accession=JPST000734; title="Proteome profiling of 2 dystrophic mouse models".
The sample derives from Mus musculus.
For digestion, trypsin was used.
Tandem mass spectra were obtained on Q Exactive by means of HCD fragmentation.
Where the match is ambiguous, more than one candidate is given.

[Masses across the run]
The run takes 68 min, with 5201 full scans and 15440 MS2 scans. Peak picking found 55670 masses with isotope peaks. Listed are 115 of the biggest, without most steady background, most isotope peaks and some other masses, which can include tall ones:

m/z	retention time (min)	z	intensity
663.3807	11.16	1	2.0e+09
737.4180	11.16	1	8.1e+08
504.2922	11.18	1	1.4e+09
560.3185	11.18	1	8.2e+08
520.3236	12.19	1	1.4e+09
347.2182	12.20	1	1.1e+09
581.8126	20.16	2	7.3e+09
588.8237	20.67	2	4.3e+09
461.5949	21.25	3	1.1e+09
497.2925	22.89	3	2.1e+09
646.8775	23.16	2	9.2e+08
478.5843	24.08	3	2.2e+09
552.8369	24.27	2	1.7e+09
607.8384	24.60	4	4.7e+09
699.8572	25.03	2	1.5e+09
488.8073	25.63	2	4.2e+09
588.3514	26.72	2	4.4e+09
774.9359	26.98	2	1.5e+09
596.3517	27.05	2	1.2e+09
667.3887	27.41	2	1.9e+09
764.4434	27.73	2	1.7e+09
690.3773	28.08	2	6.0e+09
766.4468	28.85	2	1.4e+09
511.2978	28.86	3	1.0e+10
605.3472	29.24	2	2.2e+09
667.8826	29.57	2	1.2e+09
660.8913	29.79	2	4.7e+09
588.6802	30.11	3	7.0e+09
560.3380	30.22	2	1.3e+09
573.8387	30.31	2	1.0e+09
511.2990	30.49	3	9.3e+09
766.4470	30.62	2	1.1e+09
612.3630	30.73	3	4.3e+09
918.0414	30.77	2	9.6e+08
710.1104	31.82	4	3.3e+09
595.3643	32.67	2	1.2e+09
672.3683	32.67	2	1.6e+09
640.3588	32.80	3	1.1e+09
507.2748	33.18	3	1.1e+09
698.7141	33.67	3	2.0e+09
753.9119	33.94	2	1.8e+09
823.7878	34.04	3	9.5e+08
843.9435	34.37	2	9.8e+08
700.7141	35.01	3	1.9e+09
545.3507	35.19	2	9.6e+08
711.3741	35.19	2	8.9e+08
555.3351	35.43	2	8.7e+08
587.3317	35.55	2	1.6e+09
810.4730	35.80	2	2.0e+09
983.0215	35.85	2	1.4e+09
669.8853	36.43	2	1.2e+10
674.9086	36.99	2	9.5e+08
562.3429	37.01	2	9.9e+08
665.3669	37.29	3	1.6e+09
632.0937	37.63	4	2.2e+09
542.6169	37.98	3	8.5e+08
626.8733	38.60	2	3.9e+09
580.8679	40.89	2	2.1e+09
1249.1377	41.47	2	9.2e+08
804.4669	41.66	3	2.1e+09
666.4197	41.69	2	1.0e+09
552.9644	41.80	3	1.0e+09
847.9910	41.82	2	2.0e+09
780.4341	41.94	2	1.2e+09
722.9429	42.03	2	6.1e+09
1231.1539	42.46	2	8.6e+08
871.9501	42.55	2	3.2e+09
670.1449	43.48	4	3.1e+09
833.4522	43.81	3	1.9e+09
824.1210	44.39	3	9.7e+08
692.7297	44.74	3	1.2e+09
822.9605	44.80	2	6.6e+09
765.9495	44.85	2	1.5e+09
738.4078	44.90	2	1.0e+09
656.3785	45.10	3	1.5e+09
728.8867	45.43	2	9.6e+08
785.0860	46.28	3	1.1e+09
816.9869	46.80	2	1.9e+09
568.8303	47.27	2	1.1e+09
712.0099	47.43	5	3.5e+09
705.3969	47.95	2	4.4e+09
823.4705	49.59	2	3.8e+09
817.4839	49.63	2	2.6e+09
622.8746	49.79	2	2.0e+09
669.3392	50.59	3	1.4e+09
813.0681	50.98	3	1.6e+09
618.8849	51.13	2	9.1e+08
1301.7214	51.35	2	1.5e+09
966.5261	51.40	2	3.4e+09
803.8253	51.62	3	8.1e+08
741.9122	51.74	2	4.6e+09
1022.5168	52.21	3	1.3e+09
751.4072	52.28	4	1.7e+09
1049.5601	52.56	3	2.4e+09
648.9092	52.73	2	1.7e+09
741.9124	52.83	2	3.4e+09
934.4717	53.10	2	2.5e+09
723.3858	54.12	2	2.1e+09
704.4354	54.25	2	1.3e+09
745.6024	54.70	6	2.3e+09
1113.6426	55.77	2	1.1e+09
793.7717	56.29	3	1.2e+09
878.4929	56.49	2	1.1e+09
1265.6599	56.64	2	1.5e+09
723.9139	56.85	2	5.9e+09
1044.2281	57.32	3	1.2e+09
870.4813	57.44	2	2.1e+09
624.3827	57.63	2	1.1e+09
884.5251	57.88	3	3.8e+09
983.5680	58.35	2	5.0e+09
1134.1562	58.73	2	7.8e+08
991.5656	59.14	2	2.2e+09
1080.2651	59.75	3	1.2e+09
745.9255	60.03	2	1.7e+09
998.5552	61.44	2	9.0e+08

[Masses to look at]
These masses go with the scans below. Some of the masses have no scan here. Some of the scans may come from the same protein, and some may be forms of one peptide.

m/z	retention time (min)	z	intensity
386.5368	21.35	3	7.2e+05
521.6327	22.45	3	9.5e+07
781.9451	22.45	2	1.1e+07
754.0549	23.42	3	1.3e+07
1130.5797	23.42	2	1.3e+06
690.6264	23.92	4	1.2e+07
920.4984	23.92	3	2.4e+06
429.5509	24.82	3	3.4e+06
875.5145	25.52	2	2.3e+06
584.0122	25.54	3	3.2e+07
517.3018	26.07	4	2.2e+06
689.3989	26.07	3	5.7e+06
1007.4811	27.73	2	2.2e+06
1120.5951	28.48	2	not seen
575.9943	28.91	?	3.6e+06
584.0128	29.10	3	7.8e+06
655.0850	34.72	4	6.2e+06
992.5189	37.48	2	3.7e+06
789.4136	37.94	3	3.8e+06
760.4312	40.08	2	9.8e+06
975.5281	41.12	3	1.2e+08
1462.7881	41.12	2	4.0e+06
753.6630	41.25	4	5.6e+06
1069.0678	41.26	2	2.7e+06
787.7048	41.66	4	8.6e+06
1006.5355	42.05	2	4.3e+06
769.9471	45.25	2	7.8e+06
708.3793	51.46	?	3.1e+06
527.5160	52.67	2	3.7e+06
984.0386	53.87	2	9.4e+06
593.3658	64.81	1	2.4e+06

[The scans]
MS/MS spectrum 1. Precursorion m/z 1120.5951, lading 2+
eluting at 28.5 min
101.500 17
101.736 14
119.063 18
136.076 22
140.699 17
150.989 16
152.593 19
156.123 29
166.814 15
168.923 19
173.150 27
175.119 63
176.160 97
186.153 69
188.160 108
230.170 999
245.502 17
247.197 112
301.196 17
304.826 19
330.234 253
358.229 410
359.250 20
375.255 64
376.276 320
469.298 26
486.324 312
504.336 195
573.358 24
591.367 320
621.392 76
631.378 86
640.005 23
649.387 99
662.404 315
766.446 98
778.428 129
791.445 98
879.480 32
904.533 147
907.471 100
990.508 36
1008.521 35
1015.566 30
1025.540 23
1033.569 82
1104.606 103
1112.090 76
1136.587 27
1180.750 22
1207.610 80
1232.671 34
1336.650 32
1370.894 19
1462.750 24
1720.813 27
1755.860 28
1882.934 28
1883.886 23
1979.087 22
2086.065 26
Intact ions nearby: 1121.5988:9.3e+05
Top candidate: QK[TMT6plex]YEETQAELEASQK[TMT6plex]
Assignment confidence: 98%
Alternative assignments: none found
Annotated peaks: imm(Y) = 136.08; whole tag = 230.17; y1-NH3 = 359.25; y1 = 376.28; b2-NH3 = 469.30; b2 = 486.32; y2 = 504.34; y3-H2O = 573.36; y3 = 591.37; a3 = 621.39; b3-H2O = 631.38; b3 = 649.39; y4 = 662.40; b4 = 778.43; y5 = 791.45; a5 = 879.48; y6 = 904.53; b5 = 907.47; b6-H2O = 990.51; b6 = 1008.52; y7-H2O = 1015.57; y7 = 1033.57; y8 = 1104.61; prec-NH3 2+ = 1112.09; b7 = 1136.59; b8 = 1207.61; y9 = 1232.67; b9 = 1336.65; y11 = 1462.75

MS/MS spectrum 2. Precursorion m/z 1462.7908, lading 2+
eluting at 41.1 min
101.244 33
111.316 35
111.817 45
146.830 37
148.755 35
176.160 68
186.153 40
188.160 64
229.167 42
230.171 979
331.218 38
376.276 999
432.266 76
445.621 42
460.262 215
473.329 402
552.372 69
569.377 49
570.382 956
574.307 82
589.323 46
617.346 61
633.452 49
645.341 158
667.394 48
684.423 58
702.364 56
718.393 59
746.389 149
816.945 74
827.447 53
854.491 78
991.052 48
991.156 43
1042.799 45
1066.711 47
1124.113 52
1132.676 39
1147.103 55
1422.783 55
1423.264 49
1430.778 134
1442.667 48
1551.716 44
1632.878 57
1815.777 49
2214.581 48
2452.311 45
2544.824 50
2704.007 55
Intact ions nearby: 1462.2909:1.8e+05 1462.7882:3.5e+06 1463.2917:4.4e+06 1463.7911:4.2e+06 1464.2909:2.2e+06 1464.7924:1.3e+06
Top candidate: [TMT6plex]-TEGGATVTVK[TMT6plex]DDQVFSM[Oxidation]NPPK[TMT6plex]
Assignment confidence: 99%
Alternative assignments: none found
Annotated peaks: whole tag = 230.17; b1 = 331.22; y1 = 376.28; a2 = 432.27; b2 = 460.26; y2 = 473.33; y3-H2O = 552.37; y3 = 570.38; b4 = 574.31; a5 = 617.35; b5 = 645.34; y4-NH3 = 667.39; y4 = 684.42; a6 = 718.39; b6 = 746.39; b12 2+ = 816.95; b7-H2O = 827.45; y6-CH4SO = 854.49; b12 = 1632.88

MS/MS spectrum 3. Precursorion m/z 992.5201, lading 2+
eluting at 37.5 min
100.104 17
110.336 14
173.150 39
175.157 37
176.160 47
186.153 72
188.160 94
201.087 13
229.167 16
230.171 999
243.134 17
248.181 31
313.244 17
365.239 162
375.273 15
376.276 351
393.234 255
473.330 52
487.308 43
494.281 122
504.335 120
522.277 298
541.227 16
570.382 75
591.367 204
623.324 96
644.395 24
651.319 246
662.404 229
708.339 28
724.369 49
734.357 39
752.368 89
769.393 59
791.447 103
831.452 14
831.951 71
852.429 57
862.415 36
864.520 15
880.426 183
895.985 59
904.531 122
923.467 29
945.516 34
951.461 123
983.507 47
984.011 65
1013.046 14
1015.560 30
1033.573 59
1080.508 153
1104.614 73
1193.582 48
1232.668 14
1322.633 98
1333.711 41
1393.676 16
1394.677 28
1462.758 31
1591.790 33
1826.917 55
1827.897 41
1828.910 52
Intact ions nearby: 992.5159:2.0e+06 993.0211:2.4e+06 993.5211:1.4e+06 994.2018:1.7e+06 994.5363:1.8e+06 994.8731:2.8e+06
Relative to scan 1, this peptide measures about 256.15 Da lighter. The peaks in common include scan 1's y3, y4, y5, y6, y7, y8, y9 and y11. Moved by the same mass: scan 1's b3 to 393.23 (b1 here), b4 to 522.28 (b2 here), b5 to 651.32 (b3 here), b6 to 752.37 (b4 here), b7 to 880.43 (b5 here).
Top candidate: [TMT6plex]-YEETQAELEASQK[TMT6plex]
Assignment confidence: 99%
Alternative assignments: none found
Annotated peaks: internal AE = 201.09; whole tag = 230.17; internal EL = 243.13; a1 = 365.24; y1 = 376.28; b1 = 393.23; y2-NH3 = 487.31; a2 = 494.28; y2 = 504.34; b2 = 522.28; y3 = 591.37; a3 = 623.32; y4-H2O = 644.40; b3 = 651.32; y4 = 662.40; a4 = 724.37; b4-H2O = 734.36; b4 = 752.37; y5 = 791.45; a5 = 852.43; b5-H2O = 862.42; b5 = 880.43; y6 = 904.53; a6 = 923.47; b6 = 951.46; prec-H2O 2+ = 983.51; prec-NH3 2+ = 984.01; y7-H2O = 1015.56; y7 = 1033.57; b7 = 1080.51; y8 = 1104.61; b8 = 1193.58; y9 = 1232.67; b9 = 1322.63; y10 = 1333.71; b10 = 1393.68; y11 = 1462.76; y12 = 1591.79

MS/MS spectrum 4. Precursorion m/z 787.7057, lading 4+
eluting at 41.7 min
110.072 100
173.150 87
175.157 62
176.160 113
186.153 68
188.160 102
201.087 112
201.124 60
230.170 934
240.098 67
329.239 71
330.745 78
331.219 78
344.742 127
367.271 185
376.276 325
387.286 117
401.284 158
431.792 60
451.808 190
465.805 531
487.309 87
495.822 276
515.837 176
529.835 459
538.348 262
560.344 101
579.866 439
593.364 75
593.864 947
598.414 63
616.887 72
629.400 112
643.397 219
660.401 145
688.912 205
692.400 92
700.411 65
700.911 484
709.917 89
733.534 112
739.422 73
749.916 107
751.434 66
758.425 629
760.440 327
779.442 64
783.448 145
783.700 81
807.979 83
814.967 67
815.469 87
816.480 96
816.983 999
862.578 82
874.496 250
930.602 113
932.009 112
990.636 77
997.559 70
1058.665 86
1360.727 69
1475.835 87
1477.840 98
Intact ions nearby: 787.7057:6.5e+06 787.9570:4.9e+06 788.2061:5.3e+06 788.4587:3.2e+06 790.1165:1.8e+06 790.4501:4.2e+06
Top candidate: [TMT6plex]-TK[TMT6plex]LEQQVDDLE[Methyl]GSLEQEK[TMT6plex]K[TMT6plex]
Assignment confidence: 90%
Alternative assignments: none found
Annotated peaks: internal E[Methyl]G = 201.09; internal SL = 201.12; whole tag = 230.17; b1 = 331.22; b2 2+ = 344.74; y2 2+ = 367.27; y1 = 376.28; b3 2+ = 401.28; y3 2+ = 431.79; b4 2+ = 465.81; y4-NH3 2+ = 487.31; y4 2+ = 495.82; b5 2+ = 529.84; y5 2+ = 560.34; b6 2+ = 593.86; y6 2+ = 616.89; b7 2+ = 643.40; y7 2+ = 660.40; y8 2+ = 688.91; b8-NH3 2+ = 692.40; b8 2+ = 700.91; y2 = 733.53; b9-NH3 2+ = 749.92; y9-H2O 2+ = 751.43; b9 2+ = 758.43; y9 2+ = 760.44; prec-NH3 4+ = 783.45; prec-NH3 4+ M+1 = 783.70; y10-H2O 2+ = 807.98; b10 2+ = 814.97; b10 2+ M+1 = 815.47; y10 2+ = 816.98; y3 = 862.58; y11 2+ = 874.50; b4 = 930.60; y12 2+ = 932.01; y4 = 990.64; b5 = 1058.67

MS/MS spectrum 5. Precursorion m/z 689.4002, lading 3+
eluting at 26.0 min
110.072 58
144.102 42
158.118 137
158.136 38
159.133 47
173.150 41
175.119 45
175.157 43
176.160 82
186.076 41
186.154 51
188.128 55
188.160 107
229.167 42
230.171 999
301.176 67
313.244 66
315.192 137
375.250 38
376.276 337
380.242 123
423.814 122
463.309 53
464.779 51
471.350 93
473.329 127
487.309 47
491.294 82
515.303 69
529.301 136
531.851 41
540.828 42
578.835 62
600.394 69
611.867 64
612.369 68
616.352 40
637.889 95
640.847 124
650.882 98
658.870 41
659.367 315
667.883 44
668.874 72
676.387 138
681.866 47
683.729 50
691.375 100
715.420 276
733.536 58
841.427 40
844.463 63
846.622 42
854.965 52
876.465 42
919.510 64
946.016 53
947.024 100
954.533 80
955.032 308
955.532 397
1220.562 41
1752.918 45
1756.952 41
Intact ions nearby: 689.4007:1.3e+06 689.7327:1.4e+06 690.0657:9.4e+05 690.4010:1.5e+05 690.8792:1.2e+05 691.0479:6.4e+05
Top candidate: K[TMT6plex]LEDEC[Carbamidomethyl]SELK[TMT6plex]K[TMT6plex]
Assignment confidence: 90%
Alternative assignments: [TMT6plex]-KLEDEC[Carbamidomethyl]SELK[TMT6plex]K[TMT6plex] (5%)
Too few site-determining ions to place the modification firmly.
Annotated peaks for the first candidate: whole tag = 230.17; y1 = 376.28; y3 2+ = 423.81; b2 = 471.35; y5 2+ = 531.85; b3 = 600.39; y6 2+ = 611.87; y6 2+ M+1 = 612.37; y7 2+ = 676.39; prec-NH3 3+ = 683.73; b4 = 715.42; y2 = 733.54; b5 = 844.46; y3 = 846.62; y10 2+ = 854.97; b8 = 1220.56

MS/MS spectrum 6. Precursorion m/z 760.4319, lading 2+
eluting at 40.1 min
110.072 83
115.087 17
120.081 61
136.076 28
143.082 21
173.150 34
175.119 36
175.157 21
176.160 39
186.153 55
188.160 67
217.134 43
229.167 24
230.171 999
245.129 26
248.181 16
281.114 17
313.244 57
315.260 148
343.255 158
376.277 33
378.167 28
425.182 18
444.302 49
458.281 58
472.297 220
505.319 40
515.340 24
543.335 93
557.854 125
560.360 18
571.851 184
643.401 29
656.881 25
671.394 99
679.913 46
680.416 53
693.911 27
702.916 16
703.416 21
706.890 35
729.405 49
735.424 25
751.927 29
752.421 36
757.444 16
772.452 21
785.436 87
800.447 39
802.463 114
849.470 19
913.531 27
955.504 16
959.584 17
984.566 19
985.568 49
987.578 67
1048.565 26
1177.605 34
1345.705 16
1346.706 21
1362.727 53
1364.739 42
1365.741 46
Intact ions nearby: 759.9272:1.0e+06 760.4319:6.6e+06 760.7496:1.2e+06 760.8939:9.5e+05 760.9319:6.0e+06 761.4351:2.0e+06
Top candidate: [TMT6plex]-IEAQNK[TMT6plex]PFD
Assignment confidence: 99%
Alternative assignments: none found
Annotated peaks: imm(F) = 120.08; whole tag = 230.17; y2 = 281.11; a1 = 315.26; b1 = 343.26; y3 = 378.17; a2 = 444.30; b2 = 472.30; a3 = 515.34; b3 = 543.34; b6 2+ = 571.85; a4 = 643.40; b4 = 671.39; b8 2+ = 693.91; y4 = 735.42; a5 = 757.44; b5 = 785.44; y5 = 849.47; y7 = 1048.57; y8 = 1177.61

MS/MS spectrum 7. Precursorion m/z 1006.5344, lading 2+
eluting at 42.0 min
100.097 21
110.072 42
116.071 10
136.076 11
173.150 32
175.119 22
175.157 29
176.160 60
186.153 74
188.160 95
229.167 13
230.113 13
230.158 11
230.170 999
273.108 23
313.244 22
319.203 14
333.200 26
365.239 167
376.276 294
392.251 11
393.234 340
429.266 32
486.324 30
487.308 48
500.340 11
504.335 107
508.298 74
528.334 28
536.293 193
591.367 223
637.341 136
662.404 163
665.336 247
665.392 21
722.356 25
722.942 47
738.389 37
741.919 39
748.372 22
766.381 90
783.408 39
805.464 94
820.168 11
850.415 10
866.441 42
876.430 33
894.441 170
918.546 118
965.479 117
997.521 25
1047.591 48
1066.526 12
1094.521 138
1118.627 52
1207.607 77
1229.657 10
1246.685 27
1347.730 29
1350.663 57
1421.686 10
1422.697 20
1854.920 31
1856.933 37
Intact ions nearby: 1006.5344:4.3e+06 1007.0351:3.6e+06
Relative to scan 3, this peptide measures about 28.03 Da heavier. Recurring here: scan 3's b1, y1, y2, y3 and y4. Moved by the same mass: scan 3's b9 to 1350.66.
Top candidate: [TMT6plex]-YE[Methyl]ETQAELE[Methyl]ASQK[TMT6plex]
Assignment confidence: 90%
Alternative assignments: none found
Annotated peaks: imm(Y) = 136.08; internal TQ = 230.11; whole tag = 230.17; internal E[Methyl]E = 273.11; a1 = 365.24; y1 = 376.28; b1 = 393.23; y2-H2O = 486.32; y2-NH3 = 487.31; y2 = 504.34; a2 = 508.30; b2 = 536.29; y3 = 591.37; a3 = 637.34; y4 = 662.40; b3 = 665.34; a4 = 738.39; b4-H2O = 748.37; b4 = 766.38; y5 = 805.46; a5 = 866.44; b5-H2O = 876.43; b5 = 894.44; y6 = 918.55; b6 = 965.48; prec-H2O 2+ = 997.52; y7 = 1047.59; a7 = 1066.53; b7 = 1094.52; y8 = 1118.63; b8 = 1207.61; y9-NH3 = 1229.66; y9 = 1246.69; y10 = 1347.73; b9 = 1350.66

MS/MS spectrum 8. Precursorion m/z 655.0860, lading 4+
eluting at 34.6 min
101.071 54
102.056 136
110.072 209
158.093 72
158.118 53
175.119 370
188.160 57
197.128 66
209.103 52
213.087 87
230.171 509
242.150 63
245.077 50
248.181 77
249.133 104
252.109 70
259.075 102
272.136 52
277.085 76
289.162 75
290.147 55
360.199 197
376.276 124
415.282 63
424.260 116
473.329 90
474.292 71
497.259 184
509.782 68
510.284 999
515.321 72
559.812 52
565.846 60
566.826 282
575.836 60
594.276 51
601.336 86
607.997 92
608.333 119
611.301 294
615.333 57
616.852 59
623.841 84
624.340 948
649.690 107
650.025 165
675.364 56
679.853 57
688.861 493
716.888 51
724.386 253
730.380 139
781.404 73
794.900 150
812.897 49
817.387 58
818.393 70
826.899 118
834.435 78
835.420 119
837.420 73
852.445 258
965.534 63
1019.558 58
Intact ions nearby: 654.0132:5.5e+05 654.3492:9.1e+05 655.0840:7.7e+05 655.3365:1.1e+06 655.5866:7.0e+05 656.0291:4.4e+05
Top candidate: [TMT6plex]-K[TMT6plex]MEGDLN[Deamidated]EM[Oxidation]EIQLNHANR
Assignment confidence: 98%
Alternative assignments: none found
Annotated peaks: imm(Q) = 101.07; imm(E) = 102.06; imm(H) = 110.07; y1-NH3 = 158.09; y1 = 175.12; internal HA = 209.10; whole tag = 230.17; internal IQ = 242.15; internal N[Deamidated]E = 245.08; y4 2+ = 249.13; internal NH = 252.11; internal EM[Oxidation]-H2O = 259.08; y2-NH3 = 272.14; internal EM[Oxidation] = 277.09; y2 = 289.16; y3 = 360.20; b3 2+ = 424.26; y4 = 497.26; b5 2+ = 510.28; b6 2+ = 566.83; y5-NH3 = 594.28; y5 = 611.30; b7-H2O 2+ = 615.33; b7 2+ = 624.34; b8-H2O 2+ = 679.85; b8 2+ = 688.86; y6 = 724.39; b10-NH3 2+ = 818.39; b10 2+ = 826.90; y7-NH3 = 835.42; y7 = 852.45; y8 = 965.53; b5 = 1019.56

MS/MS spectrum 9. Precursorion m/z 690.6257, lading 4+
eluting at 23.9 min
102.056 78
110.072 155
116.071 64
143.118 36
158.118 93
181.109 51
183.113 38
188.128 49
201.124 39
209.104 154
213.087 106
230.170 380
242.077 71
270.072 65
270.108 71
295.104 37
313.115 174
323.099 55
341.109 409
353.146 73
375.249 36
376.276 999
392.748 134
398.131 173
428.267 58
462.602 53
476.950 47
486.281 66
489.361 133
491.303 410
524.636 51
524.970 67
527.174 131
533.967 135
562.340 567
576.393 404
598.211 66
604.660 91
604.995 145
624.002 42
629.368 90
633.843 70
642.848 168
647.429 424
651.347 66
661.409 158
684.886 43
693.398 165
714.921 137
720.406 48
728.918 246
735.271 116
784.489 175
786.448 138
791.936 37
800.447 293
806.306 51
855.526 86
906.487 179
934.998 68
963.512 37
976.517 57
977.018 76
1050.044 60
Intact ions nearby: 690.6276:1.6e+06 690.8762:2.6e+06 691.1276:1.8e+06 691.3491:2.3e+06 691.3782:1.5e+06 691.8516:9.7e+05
Top candidate: [TMT6plex]-QK[TMT6plex]QREEQAE[Methyl]PDGTEVADK[TMT6plex]
Assignment confidence: 90%
Alternative assignments: none found
Annotated peaks: imm(E) = 102.06; internal PD = 213.09; whole tag = 230.17; internal PDG = 270.11; y1 = 376.28; b7 3+ = 462.60; b8 3+ = 486.28; y2 = 491.30; b9 3+ = 533.97; y3 = 562.34; b11 3+ = 604.66; b11 3+ M+1 = 605.00; b6 2+ = 629.37; y4 = 661.41; b7-NH3 2+ = 684.89; b7 2+ = 693.40; b8-NH3 2+ = 720.41; b8 2+ = 728.92; b9-NH3 2+ = 791.94; b9 2+ = 800.45; b11 2+ = 906.49; b12 2+ = 935.00; b13-H2O 2+ = 976.52; b13-H2O 2+ M+1 = 977.02; b14 2+ = 1050.04

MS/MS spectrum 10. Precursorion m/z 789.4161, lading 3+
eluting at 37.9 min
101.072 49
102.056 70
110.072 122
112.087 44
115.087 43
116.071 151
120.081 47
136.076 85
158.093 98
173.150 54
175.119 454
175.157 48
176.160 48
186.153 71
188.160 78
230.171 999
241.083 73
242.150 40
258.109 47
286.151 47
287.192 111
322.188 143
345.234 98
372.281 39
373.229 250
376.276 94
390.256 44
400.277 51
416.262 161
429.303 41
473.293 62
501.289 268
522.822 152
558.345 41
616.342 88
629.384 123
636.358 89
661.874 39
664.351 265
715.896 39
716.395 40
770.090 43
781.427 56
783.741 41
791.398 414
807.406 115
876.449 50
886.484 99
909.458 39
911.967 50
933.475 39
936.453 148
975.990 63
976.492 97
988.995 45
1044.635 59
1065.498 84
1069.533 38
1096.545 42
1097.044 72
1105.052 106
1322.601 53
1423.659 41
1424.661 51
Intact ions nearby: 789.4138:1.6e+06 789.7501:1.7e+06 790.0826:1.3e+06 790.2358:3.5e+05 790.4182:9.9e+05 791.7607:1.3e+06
Top candidate: [TMT6plex]-E[Methyl]QYE[Methyl]EEQEAK[TMT6plex]AELQR
Assignment confidence: 85%
Alternative assignments: none found
Annotated peaks: imm(Q) = 101.07; imm(E) = 102.06; imm(R-NH3) = 112.09; imm(Y) = 136.08; y1-NH3 = 158.09; y1 = 175.12; whole tag = 230.17; internal LQ = 242.15; internal EQ = 258.11; y2-NH3 = 286.15; a1 = 345.23; b1 = 373.23; y3 = 416.26; internal AK[TMT6plex] = 429.30; a2 = 473.29; b2 = 501.29; y7 2+ = 522.82; internal EAK[TMT6plex] = 558.35; y5 = 616.34; internal EAK[TMT6plex]A = 629.38; a3 = 636.36; b3 = 664.35; y10 2+ = 715.90; y10 2+ M+1 = 716.40; prec-NH3 3+ = 783.74; b4 = 807.41; y13 2+ = 933.48; b5 = 936.45; b12 2+ = 975.99; b12 2+ M+1 = 976.49; y14-NH3 2+ = 989.00; y7 = 1044.64; b6 = 1065.50; b8 = 1322.60

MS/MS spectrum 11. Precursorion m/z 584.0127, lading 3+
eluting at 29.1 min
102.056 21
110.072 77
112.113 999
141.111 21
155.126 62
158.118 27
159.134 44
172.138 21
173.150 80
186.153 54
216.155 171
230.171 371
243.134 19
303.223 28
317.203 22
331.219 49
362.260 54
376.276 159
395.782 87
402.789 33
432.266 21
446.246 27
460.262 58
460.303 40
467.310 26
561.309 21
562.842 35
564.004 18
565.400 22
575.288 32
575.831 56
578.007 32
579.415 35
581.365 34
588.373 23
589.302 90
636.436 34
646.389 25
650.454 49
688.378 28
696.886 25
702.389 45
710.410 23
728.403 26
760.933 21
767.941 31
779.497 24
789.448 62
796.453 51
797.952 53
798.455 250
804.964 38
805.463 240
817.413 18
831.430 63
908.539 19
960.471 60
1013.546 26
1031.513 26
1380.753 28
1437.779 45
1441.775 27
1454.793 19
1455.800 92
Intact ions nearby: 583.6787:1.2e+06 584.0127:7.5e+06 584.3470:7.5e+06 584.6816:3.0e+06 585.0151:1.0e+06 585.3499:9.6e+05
Top candidate: [TMT6plex]-TEDLEEAK[TMT6plex]K[TMT6plex]
Assignment confidence: 90%
Alternative assignments: none found
Annotated peaks: imm(E) = 102.06; whole tag = 230.17; a1 = 303.22; b1 = 331.22; y1 = 376.28; y3 2+ = 402.79; a2 = 432.27; b2 = 460.26; y4 2+ = 467.31; b3 = 575.29; prec-H2O 3+ = 578.01; y6 2+ = 588.37; b4 = 688.38; y8 2+ = 710.41; b5 = 817.41

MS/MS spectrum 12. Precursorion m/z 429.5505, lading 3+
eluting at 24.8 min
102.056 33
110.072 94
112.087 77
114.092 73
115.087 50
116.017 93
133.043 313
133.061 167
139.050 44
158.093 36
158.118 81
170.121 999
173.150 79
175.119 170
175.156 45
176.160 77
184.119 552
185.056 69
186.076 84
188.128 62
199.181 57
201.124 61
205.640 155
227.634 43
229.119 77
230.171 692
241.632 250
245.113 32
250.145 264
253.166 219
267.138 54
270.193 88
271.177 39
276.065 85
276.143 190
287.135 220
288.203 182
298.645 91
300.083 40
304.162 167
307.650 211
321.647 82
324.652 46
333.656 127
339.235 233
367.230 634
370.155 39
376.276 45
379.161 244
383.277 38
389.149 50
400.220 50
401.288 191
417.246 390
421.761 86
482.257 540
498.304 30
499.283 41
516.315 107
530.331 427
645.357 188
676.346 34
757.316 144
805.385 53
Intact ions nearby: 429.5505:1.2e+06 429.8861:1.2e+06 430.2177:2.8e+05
Top candidate: [TMT6plex]-HDC[Carbamidomethyl]DLLRE
Assignment confidence: 99%
Alternative assignments: none found
Annotated peaks: imm(E) = 102.06; imm(H) = 110.07; imm(R-NH3) = 112.09; imm(C(cam)) = 133.04; b1 2+ = 184.12; internal DL-CO = 201.12; internal DL = 229.12; whole tag = 230.17; b2 2+ = 241.63; internal LR = 270.19; internal DC[Carbamidomethyl] = 276.07; y2-NH3 = 287.14; y2 = 304.16; b3 2+ = 321.65; a1 = 339.24; b1 = 367.23; b4-H2O 2+ = 370.16; b4 2+ = 379.16; internal LLR = 383.28; internal C[Carbamidomethyl]DL = 389.15; y3-NH3 = 400.22; y3 = 417.25; b2 = 482.26; internal DLLR = 498.30; y4 = 530.33; y5 = 645.36; b4 = 757.32; y6 = 805.39

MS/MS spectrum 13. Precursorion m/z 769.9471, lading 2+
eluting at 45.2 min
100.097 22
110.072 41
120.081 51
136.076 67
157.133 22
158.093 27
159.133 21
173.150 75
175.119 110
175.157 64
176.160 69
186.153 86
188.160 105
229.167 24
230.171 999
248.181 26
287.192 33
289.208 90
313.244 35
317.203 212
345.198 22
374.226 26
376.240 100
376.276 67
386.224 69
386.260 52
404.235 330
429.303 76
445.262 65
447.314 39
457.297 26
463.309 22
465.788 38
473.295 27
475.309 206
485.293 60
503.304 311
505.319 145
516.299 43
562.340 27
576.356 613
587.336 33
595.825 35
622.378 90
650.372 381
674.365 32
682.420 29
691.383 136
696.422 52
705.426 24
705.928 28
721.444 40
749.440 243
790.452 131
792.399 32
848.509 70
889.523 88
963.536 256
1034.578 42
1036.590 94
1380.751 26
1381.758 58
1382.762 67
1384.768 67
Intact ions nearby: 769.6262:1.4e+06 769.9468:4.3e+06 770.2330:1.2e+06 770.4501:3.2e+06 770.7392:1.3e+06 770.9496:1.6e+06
Top candidate: [TMT6plex]-SSVFVVDAK[TMT6plex]E
Assignment confidence: 99%
Alternative assignments: none found
Annotated peaks: imm(F) = 120.08; whole tag = 230.17; a1 = 289.21; b1 = 317.20; a2 = 376.24; b2-H2O = 386.22; b2 = 404.24; internal AK[TMT6plex] = 429.30; y6 2+ = 445.26; a3 = 475.31; b3-H2O = 485.29; b3 = 503.30; y2 = 505.32; y3 = 576.36; a4 = 622.38; b4 = 650.37; y4 = 691.38; b9 2+ = 696.42; a5 = 721.44; b5 = 749.44; y5 = 790.45; b6 = 848.51; y6 = 889.52; b7 = 963.54; b8 = 1034.58; y7 = 1036.59

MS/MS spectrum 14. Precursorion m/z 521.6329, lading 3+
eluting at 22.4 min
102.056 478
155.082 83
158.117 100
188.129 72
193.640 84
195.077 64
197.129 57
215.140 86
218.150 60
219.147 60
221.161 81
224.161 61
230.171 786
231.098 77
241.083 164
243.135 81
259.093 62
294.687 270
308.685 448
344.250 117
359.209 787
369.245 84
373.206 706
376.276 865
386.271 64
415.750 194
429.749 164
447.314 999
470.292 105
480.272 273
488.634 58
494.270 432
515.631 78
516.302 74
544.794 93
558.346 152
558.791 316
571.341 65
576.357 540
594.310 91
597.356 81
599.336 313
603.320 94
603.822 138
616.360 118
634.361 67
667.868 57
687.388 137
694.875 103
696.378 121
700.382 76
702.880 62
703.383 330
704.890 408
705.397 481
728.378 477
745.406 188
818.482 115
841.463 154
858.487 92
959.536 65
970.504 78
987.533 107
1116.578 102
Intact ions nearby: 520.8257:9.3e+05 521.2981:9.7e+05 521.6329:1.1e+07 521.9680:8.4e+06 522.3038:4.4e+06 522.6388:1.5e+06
Top candidate: [TMT6plex]-RTEELEEAK[TMT6plex]
Assignment confidence: 99%
Alternative assignments: none found
Annotated peaks: imm(E) = 102.06; b1 2+ = 193.64; internal EL-CO = 215.14; y2 2+ = 224.16; whole tag = 230.17; internal TE = 231.10; internal EE-H2O = 241.08; internal EL = 243.14; internal EE = 259.09; b3 2+ = 308.69; b4 2+ = 373.21; y1 = 376.28; b1 = 386.27; b5 2+ = 429.75; y2 = 447.31; b2-NH3 = 470.29; b6 2+ = 494.27; prec-H2O 3+ = 515.63; y3-H2O = 558.35; b7 2+ = 558.79; y3 = 576.36; b8 2+ = 594.31; b3-NH3 = 599.34; b3 = 616.36; y4-H2O = 687.39; y4 = 705.40; b4-NH3 = 728.38; b4 = 745.41; y5 = 818.48; b5-NH3 = 841.46; b5 = 858.49; a6 = 959.54; b6-NH3 = 970.50; b6 = 987.53; b7 = 1116.58

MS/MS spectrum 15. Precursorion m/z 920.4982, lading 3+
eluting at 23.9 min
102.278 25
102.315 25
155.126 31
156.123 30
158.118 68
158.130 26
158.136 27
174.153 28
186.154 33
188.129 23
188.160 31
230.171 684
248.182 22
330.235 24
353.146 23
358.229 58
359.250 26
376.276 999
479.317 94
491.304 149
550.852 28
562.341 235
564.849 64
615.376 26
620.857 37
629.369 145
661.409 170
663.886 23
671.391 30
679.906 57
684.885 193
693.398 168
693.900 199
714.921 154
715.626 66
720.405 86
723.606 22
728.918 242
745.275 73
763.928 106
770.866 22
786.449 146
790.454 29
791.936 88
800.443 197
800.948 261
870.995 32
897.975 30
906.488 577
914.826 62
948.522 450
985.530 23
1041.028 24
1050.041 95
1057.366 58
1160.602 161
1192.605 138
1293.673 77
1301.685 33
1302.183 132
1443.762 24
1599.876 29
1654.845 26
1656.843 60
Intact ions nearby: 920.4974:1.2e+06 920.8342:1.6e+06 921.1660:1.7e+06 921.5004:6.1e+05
The same neutral mass as scan 9, in a different charge state and at about the same time. Shared peaks include scan 9's b8 2+, b9 2+, b11 2+, b14 2+, y1, y2, y3 and y4.
Top candidate: [TMT6plex]-QK[TMT6plex]QREEQAE[Methyl]PDGTEVADK[TMT6plex]
Assignment confidence: 90%
Alternative assignments: none found
Annotated peaks: whole tag = 230.17; a1 = 330.24; b1 = 358.23; y1-NH3 = 359.25; y1 = 376.28; y2 = 491.30; y3 = 562.34; b5 2+ = 564.85; b6-NH3 2+ = 620.86; b6 2+ = 629.37; y4 = 661.41; b7-NH3 2+ = 684.89; b7 2+ = 693.40; b7 2+ M+1 = 693.90; b8-NH3 2+ = 720.41; b8 2+ = 728.92; y5 = 790.45; b9-NH3 2+ = 791.94; b9 2+ = 800.44; b9 2+ M+1 = 800.95; b11-NH3 2+ = 897.98; b11 2+ = 906.49; prec-NH3 3+ = 914.83; y7 = 948.52; b13 2+ = 985.53; b14 2+ = 1050.04; y9 = 1160.60; b17 2+ = 1192.61; b9 = 1599.88

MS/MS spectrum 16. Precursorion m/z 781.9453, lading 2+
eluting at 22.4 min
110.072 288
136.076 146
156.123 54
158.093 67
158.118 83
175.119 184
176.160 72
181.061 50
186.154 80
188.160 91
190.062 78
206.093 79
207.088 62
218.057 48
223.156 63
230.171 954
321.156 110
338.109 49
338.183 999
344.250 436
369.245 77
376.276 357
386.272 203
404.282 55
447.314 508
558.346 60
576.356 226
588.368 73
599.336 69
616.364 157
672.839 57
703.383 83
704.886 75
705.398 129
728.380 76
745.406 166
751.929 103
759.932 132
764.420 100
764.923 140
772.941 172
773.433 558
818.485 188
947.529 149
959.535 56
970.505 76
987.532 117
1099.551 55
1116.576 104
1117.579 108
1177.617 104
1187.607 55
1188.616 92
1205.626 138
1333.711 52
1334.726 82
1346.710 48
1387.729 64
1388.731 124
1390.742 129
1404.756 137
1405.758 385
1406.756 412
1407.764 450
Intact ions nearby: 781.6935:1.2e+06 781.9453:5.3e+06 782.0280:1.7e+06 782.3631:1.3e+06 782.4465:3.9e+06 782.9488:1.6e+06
The same neutral mass as scan 14, in a different charge state and at about the same time. Recurring here: that scan's b4, b6, b7, y1, y2, y3, y4 and y5.
Top candidate: [TMT6plex]-RTEELEEAK[TMT6plex]
Assignment confidence: 99%
Alternative assignments: none found
Annotated peaks: whole tag = 230.17; y1 = 376.28; b1 = 386.27; y2 = 447.31; y3-H2O = 558.35; y3 = 576.36; a3 = 588.37; b3-NH3 = 599.34; b3 = 616.36; y4 = 705.40; b4-NH3 = 728.38; b4 = 745.41; prec-H2O 2+ = 772.94; prec-NH3 2+ = 773.43; y5 = 818.49; y6 = 947.53; a6 = 959.54; b6-NH3 = 970.51; b6 = 987.53; b7-NH3 = 1099.55; b7 = 1116.58; b7 M+1 = 1117.58; y8 = 1177.62; b8 = 1187.61

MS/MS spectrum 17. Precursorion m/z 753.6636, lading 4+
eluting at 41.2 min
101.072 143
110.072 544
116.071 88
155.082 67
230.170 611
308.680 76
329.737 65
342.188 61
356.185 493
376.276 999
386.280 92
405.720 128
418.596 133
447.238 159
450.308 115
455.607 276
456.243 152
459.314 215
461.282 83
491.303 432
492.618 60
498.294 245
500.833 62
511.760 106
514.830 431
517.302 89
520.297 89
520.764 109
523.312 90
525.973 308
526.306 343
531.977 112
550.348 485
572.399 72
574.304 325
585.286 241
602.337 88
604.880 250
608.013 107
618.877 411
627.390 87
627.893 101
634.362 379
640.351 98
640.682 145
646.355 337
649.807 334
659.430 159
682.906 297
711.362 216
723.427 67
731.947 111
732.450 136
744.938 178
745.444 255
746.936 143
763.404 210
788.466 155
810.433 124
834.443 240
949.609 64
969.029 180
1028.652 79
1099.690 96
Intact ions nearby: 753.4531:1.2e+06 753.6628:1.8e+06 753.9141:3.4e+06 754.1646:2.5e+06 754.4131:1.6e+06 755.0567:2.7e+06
Top candidate: [TMT6plex]-K[TMT6plex]ALQEAHQQTLDDLQAEE[Methyl]DK[TMT6plex]
Assignment confidence: 75%
Alternative assignments: [TMT6plex]-K[TMT6plex]ALQEAHQQTLDDLQAE[Methyl]EDK[TMT6plex] (15%)
Too few site-determining ions to place the modification firmly.
Annotated peaks for the first candidate: imm(Q) = 101.07; imm(H) = 110.07; whole tag = 230.17; y3-H2O 2+ = 308.68; b2 2+ = 329.74; y1 = 376.28; b3 2+ = 386.28; b4 2+ = 450.31; b8 3+ = 455.61; y2 = 491.30; b9 3+ = 498.29; b5 2+ = 514.83; b10 3+ = 531.98; b6 2+ = 550.35; b12 3+ = 608.01; b7 2+ = 618.88; y3 = 634.36; b13 3+ = 646.36; b8 2+ = 682.91; b9 2+ = 746.94; y4 = 763.40; y5 = 834.44; b13 2+ = 969.03; b5 = 1028.65; b6 = 1099.69

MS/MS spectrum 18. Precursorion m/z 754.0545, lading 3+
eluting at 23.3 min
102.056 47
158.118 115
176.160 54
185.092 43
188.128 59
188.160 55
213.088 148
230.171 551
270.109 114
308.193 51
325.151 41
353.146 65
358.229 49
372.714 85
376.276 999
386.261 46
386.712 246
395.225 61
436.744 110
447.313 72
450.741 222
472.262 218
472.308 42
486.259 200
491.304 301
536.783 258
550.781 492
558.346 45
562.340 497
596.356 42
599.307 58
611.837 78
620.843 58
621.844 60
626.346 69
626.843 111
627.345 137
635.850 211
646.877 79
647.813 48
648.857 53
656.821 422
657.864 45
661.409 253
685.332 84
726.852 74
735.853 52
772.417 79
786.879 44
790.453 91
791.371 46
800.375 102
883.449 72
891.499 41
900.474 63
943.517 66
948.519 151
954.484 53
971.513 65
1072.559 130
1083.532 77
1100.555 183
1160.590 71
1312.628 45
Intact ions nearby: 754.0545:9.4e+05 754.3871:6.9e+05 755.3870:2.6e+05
Against scan 15, the neutral mass is about 499.33 Da lighter. Recurring here: scan 15's b1, y1, y2, y3, y4, y5, y7 and y9. Shifted by that mass, divided by the ion's charge: scan 15's b9 to 1100.56 (b7 here), b9 2+ to 550.78 (b7 2+ here), b11 2+ to 656.82 (b9 2+ here), b13 2+ to 735.85 (b11 2+ here), b14 2+ to 800.38 (b12 2+ here).
Top candidate: [TMT6plex]-QREEQAEPDGTEVADK[TMT6plex]
Assignment confidence: 99%
Alternative assignments: none found
Annotated peaks: imm(E) = 102.06; internal PD-CO = 185.09; internal PD = 213.09; whole tag = 230.17; internal PDG = 270.11; b1 = 358.23; y1 = 376.28; b4 2+ = 386.71; b5 2+ = 450.74; b6 2+ = 486.26; y2 = 491.30; b7 2+ = 550.78; y3 = 562.34; b8 2+ = 599.31; b3-NH3 = 626.35; b9-H2O 2+ = 647.81; b9 2+ = 656.82; y4 = 661.41; b10 2+ = 685.33; b11-H2O 2+ = 726.85; b11 2+ = 735.85; b4 = 772.42; y5 = 790.45; b12-H2O 2+ = 791.37; b12 2+ = 800.38; b5-NH3 = 883.45; y6 = 891.50; b5 = 900.47; a6 = 943.52; y7 = 948.52; b6-NH3 = 954.48; b6 = 971.51; a7 = 1072.56; b7-NH3 = 1083.53; b7 = 1100.56; y9 = 1160.59; b9 = 1312.63

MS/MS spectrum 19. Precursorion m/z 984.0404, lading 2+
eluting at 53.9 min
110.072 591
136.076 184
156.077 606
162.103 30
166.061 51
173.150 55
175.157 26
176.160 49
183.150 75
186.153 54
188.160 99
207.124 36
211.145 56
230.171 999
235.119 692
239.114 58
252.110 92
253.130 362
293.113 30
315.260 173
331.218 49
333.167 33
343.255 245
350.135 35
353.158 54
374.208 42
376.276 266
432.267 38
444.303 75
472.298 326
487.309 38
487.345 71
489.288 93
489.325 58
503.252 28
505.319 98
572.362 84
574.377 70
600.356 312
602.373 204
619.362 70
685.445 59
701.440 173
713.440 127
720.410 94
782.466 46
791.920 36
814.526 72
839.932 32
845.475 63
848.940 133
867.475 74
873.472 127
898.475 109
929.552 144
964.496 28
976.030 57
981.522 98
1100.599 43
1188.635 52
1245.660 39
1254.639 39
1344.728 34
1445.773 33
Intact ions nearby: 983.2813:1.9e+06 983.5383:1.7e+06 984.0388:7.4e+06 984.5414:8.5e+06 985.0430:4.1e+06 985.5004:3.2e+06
Top candidate: [TMT6plex]-LEQLC[Carbamidomethyl]INFTNEK[TMT6plex]
Assignment confidence: 99%
Alternative assignments: none found
Annotated peaks: whole tag = 230.17; a1 = 315.26; b1 = 343.26; y1 = 376.28; a2 = 444.30; b2 = 472.30; y2-H2O = 487.31; y2 = 505.32; a3 = 572.36; b3 = 600.36; y3 = 619.36; a4 = 685.45; b4 = 713.44; y4 = 720.41; a5 = 845.48; y5 = 867.48; b5 = 873.47; y6-NH3 = 964.50; y6 = 981.52; b7 = 1100.60; y8 = 1254.64

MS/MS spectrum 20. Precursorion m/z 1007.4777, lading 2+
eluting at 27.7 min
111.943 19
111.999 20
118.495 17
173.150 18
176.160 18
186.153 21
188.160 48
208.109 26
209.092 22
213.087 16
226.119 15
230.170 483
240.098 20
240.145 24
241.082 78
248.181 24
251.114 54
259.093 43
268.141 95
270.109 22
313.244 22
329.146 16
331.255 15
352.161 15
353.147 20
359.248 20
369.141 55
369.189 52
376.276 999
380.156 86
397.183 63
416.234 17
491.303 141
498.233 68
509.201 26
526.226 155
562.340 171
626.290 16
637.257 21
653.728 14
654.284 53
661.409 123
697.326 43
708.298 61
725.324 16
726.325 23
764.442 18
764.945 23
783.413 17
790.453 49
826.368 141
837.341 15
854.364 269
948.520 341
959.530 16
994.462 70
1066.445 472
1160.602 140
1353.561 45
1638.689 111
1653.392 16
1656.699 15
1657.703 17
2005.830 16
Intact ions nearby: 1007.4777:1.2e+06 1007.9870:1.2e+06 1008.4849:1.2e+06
Relative to scan 18, this peptide measures about 246.20 Da lighter. Recurring here: that scan's y1, y2, y3, y4, y5, y7 and y9.
Top candidate: [TMT6plex]-EEQAEPDGTEVADK[TMT6plex] with a potassium ion in place of a proton (+37.956 Da); the site is not settled
Assignment confidence: 90%
Alternative assignments: none found
Annotated peaks: internal PD = 213.09; whole tag = 230.17; internal PDG = 270.11; internal EQA = 329.15; y1-NH3 = 359.25; y1 = 376.28; y2 = 491.30; y3 = 562.34; y4 = 661.41; y5 = 790.45; y7 = 948.52; y9 = 1160.60; b13 = 1638.69

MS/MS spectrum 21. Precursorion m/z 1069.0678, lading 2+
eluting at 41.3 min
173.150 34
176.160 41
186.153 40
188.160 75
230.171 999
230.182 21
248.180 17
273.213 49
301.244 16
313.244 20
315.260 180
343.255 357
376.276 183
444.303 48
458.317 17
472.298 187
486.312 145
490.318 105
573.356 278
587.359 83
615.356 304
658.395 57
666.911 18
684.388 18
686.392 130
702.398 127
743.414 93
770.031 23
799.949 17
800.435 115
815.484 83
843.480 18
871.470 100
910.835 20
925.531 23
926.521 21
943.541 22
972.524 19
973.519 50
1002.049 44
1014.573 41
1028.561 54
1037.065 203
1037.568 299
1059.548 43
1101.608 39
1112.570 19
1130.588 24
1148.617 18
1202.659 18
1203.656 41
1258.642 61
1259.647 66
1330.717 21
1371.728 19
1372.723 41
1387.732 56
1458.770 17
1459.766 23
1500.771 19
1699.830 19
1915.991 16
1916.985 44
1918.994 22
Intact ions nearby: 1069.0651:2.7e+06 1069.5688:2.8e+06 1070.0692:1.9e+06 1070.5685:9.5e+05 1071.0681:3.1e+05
Top candidate: [TMT6plex]-LE[Methyl]EAGGATSAQIEM[Oxidation]NK[TMT6plex]
Assignment confidence: 50%
Alternative assignments: [TMT6plex]-LEE[Methyl]AGGATSAQIEM[Oxidation]NK[TMT6plex] (40%)
Too few site-determining ions to place the modification firmly.
Annotated peaks for the first candidate: whole tag = 230.17; a1 = 315.26; b1 = 343.26; y1 = 376.28; a2 = 458.32; b2 = 486.31; y2 = 490.32; y3-CH4SO = 573.36; a3 = 587.36; b3 = 615.36; a4 = 658.40; b4 = 686.39; y4-CH4SO = 702.40; b5 = 743.41; b6 = 800.44; y5-CH4SO = 815.48; a7 = 843.48; b7 = 871.47; y6-CH4SO = 943.54; b8 = 972.52; y7-CH4SO = 1014.57; prec-CH4SO 2+ = 1037.07; prec-CH4SO 2+ M+1 = 1037.57; b9 = 1059.55; y8-CH4SO = 1101.61; b10-H2O = 1112.57; b10 = 1130.59; y9-CH4SO = 1202.66; b11 = 1258.64; b11 M+1 = 1259.65; y11-CH4SO = 1330.72; b12 = 1371.73; y12-CH4SO = 1387.73; y13-CH4SO = 1458.77; y13-CH4SO M+1 = 1459.77; b13 = 1500.77

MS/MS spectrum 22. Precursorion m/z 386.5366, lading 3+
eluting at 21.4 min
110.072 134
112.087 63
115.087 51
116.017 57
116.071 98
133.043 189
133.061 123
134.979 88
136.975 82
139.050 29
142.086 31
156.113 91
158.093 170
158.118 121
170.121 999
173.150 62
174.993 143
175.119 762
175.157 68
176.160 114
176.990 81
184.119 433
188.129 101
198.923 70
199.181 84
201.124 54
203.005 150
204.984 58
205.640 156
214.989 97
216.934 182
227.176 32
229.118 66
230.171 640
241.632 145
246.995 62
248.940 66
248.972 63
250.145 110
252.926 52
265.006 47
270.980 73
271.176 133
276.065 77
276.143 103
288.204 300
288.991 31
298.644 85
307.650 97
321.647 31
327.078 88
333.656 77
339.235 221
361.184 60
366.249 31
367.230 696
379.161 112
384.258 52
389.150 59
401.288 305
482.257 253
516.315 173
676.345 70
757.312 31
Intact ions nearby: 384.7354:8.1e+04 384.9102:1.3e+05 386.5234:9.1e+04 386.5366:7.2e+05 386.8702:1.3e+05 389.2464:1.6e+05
Compared with scan 12, this peptide measures about 129.04 Da lighter. Recurring here: that scan's b1, b1 2+, b2, b2 2+, b3 2+, b4 and b4 2+. Moved by the same mass: scan 12's y2 to 175.12 (y1 here), y3 to 288.20 (y2 here), y4 to 401.29 (y3 here), y5 to 516.32 (y4 here), y6 to 676.35 (y5 here).
Top candidate: [TMT6plex]-HDC[Carbamidomethyl]DLLR
Assignment confidence: 99%
Alternative assignments: none found
Annotated peaks: imm(H) = 110.07; imm(R-NH3) = 112.09; imm(C(cam)) = 133.04; y1-NH3 = 158.09; y1 = 175.12; b1 2+ = 184.12; internal LL-CO = 199.18; internal DL-CO = 201.12; internal LL = 227.18; internal DL = 229.12; whole tag = 230.17; b2 2+ = 241.63; y4-NH3 2+ = 250.15; y2-NH3 = 271.18; internal DC[Carbamidomethyl] = 276.07; y2 = 288.20; b3 2+ = 321.65; a1 = 339.24; b1 = 367.23; b4 2+ = 379.16; y3-NH3 = 384.26; internal C[Carbamidomethyl]DL = 389.15; y3 = 401.29; b2 = 482.26; y4 = 516.32; y5 = 676.35; b4 = 757.31

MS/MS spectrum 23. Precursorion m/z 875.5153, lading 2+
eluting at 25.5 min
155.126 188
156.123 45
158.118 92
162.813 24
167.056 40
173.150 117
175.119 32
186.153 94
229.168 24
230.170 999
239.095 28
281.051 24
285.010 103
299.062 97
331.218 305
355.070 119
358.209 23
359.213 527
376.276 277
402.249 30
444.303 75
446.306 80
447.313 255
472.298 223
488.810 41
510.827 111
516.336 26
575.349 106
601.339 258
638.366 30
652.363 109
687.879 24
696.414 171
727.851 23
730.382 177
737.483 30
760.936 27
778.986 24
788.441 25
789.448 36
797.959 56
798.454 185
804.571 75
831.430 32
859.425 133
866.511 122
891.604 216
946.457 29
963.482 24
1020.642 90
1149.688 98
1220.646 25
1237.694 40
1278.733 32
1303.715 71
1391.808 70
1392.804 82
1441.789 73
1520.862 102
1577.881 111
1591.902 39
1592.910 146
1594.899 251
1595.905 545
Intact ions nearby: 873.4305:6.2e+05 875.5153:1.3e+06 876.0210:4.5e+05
Top candidate: [TMT6plex]-Q[Deamidated]LEEESK[TMT6plex]AK[TMT6plex]
Assignment confidence: 99%
Alternative assignments: none found
Annotated peaks: whole tag = 230.17; a1 = 331.22; b1 = 359.21; y1 = 376.28; a2 = 444.30; y4 2+ = 446.31; y2 = 447.31; b2 = 472.30; y5 2+ = 510.83; internal SK[TMT6plex]A = 516.34; y6 2+ = 575.35; b3 = 601.34; b7 2+ = 652.36; b8 2+ = 687.88; y8 2+ = 696.41; b4 = 730.38; y3 = 804.57; a5 = 831.43; b5 = 859.43; prec-H2O 2+ = 866.51; y4 = 891.60; b6 = 946.46; y5 = 1020.64; y6 = 1149.69; y7 = 1278.73; b7 = 1303.72; y8 = 1391.81; y8 M+1 = 1392.80

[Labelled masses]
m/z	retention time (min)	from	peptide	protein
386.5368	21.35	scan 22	[TMT6plex]-HDC[Carbamidomethyl]DLLR	Myh4 (or a close relative)
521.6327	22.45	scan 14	[TMT6plex]-RTEELEEAK[TMT6plex]	Myh4 (or a close relative)
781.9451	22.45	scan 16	[TMT6plex]-RTEELEEAK[TMT6plex]	Myh4 (or a close relative)
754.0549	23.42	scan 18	[TMT6plex]-QREEQAEPDGTEVADK[TMT6plex]	Myh4 (or a close relative)
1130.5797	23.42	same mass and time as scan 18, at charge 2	[TMT6plex]-QREEQAEPDGTEVADK[TMT6plex]	Myh4 (or a close relative)
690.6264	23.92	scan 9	[TMT6plex]-QK[TMT6plex]QREEQAE[Methyl]PDGTEVADK[TMT6plex]	Myh4 (or a close relative)
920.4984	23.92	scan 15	[TMT6plex]-QK[TMT6plex]QREEQAE[Methyl]PDGTEVADK[TMT6plex]	Myh4 (or a close relative)
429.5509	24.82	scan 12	[TMT6plex]-HDC[Carbamidomethyl]DLLRE	Myh4 (or a close relative)
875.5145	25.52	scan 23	[TMT6plex]-Q[Deamidated]LEEESK[TMT6plex]AK[TMT6plex]	Myh4 (or a close relative)
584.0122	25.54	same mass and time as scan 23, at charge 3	[TMT6plex]-Q[Deamidated]LEEESK[TMT6plex]AK[TMT6plex]	Myh4 (or a close relative)
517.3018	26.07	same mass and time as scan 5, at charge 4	K[TMT6plex]LEDEC[Carbamidomethyl]SELK[TMT6plex]K[TMT6plex] (site uncertain)	Myh4 (or a close relative)
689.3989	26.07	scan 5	K[TMT6plex]LEDEC[Carbamidomethyl]SELK[TMT6plex]K[TMT6plex] (site uncertain)	Myh4 (or a close relative)
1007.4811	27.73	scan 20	[TMT6plex]-EEQAEPDGTEVADK[TMT6plex] plus a potassium ion in place of a proton (+37.956 Da), site not determined	Myh4 (or a close relative)
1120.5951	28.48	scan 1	QK[TMT6plex]YEETQAELEASQK[TMT6plex]	Myh4
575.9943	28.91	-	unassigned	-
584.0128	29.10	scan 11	[TMT6plex]-TEDLEEAK[TMT6plex]K[TMT6plex]	a variant or close relative of Myh4
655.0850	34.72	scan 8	[TMT6plex]-K[TMT6plex]MEGDLN[Deamidated]EM[Oxidation]EIQLNHANR	Myh4 (or a close relative)
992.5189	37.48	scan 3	[TMT6plex]-YEETQAELEASQK[TMT6plex]	Myh4
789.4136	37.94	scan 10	[TMT6plex]-E[Methyl]QYE[Methyl]EEQEAK[TMT6plex]AELQR	Myh4 (or a close relative)
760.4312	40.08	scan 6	[TMT6plex]-IEAQNK[TMT6plex]PFD	Myh4 (or a close relative)
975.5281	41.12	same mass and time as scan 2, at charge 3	[TMT6plex]-TEGGATVTVK[TMT6plex]DDQVFSM[Oxidation]NPPK[TMT6plex]	Myh4
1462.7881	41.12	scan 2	[TMT6plex]-TEGGATVTVK[TMT6plex]DDQVFSM[Oxidation]NPPK[TMT6plex]	Myh4
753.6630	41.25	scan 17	[TMT6plex]-K[TMT6plex]ALQEAHQQTLDDLQAEE[Methyl]DK[TMT6plex] (site uncertain)	Myh4 (or a close relative)
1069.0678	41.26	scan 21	[TMT6plex]-LE[Methyl]EAGGATSAQIEM[Oxidation]NK[TMT6plex] (site uncertain)	Myh4 (or a close relative)
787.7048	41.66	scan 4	[TMT6plex]-TK[TMT6plex]LEQQVDDLE[Methyl]GSLEQEK[TMT6plex]K[TMT6plex]	Myh4 (or a close relative)
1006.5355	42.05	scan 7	[TMT6plex]-YE[Methyl]ETQAELE[Methyl]ASQK[TMT6plex]	Myh4
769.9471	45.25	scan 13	[TMT6plex]-SSVFVVDAK[TMT6plex]E	Myh4 (or a close relative)
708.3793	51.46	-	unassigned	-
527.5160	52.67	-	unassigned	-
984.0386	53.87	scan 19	[TMT6plex]-LEQLC[Carbamidomethyl]INFTNEK[TMT6plex]	Myh4 (or a close relative)
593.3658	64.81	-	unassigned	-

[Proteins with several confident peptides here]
- Scans 1, 2, 3, 4, 5, 6, 7, 8, 9, 10, 11, 12, 13, 14, 15, 16, 17, 18, 19, 20, 21, 22 and 23: 20 peptides of Myosin-4 (Myh4, Q5SX39) or of its close relatives.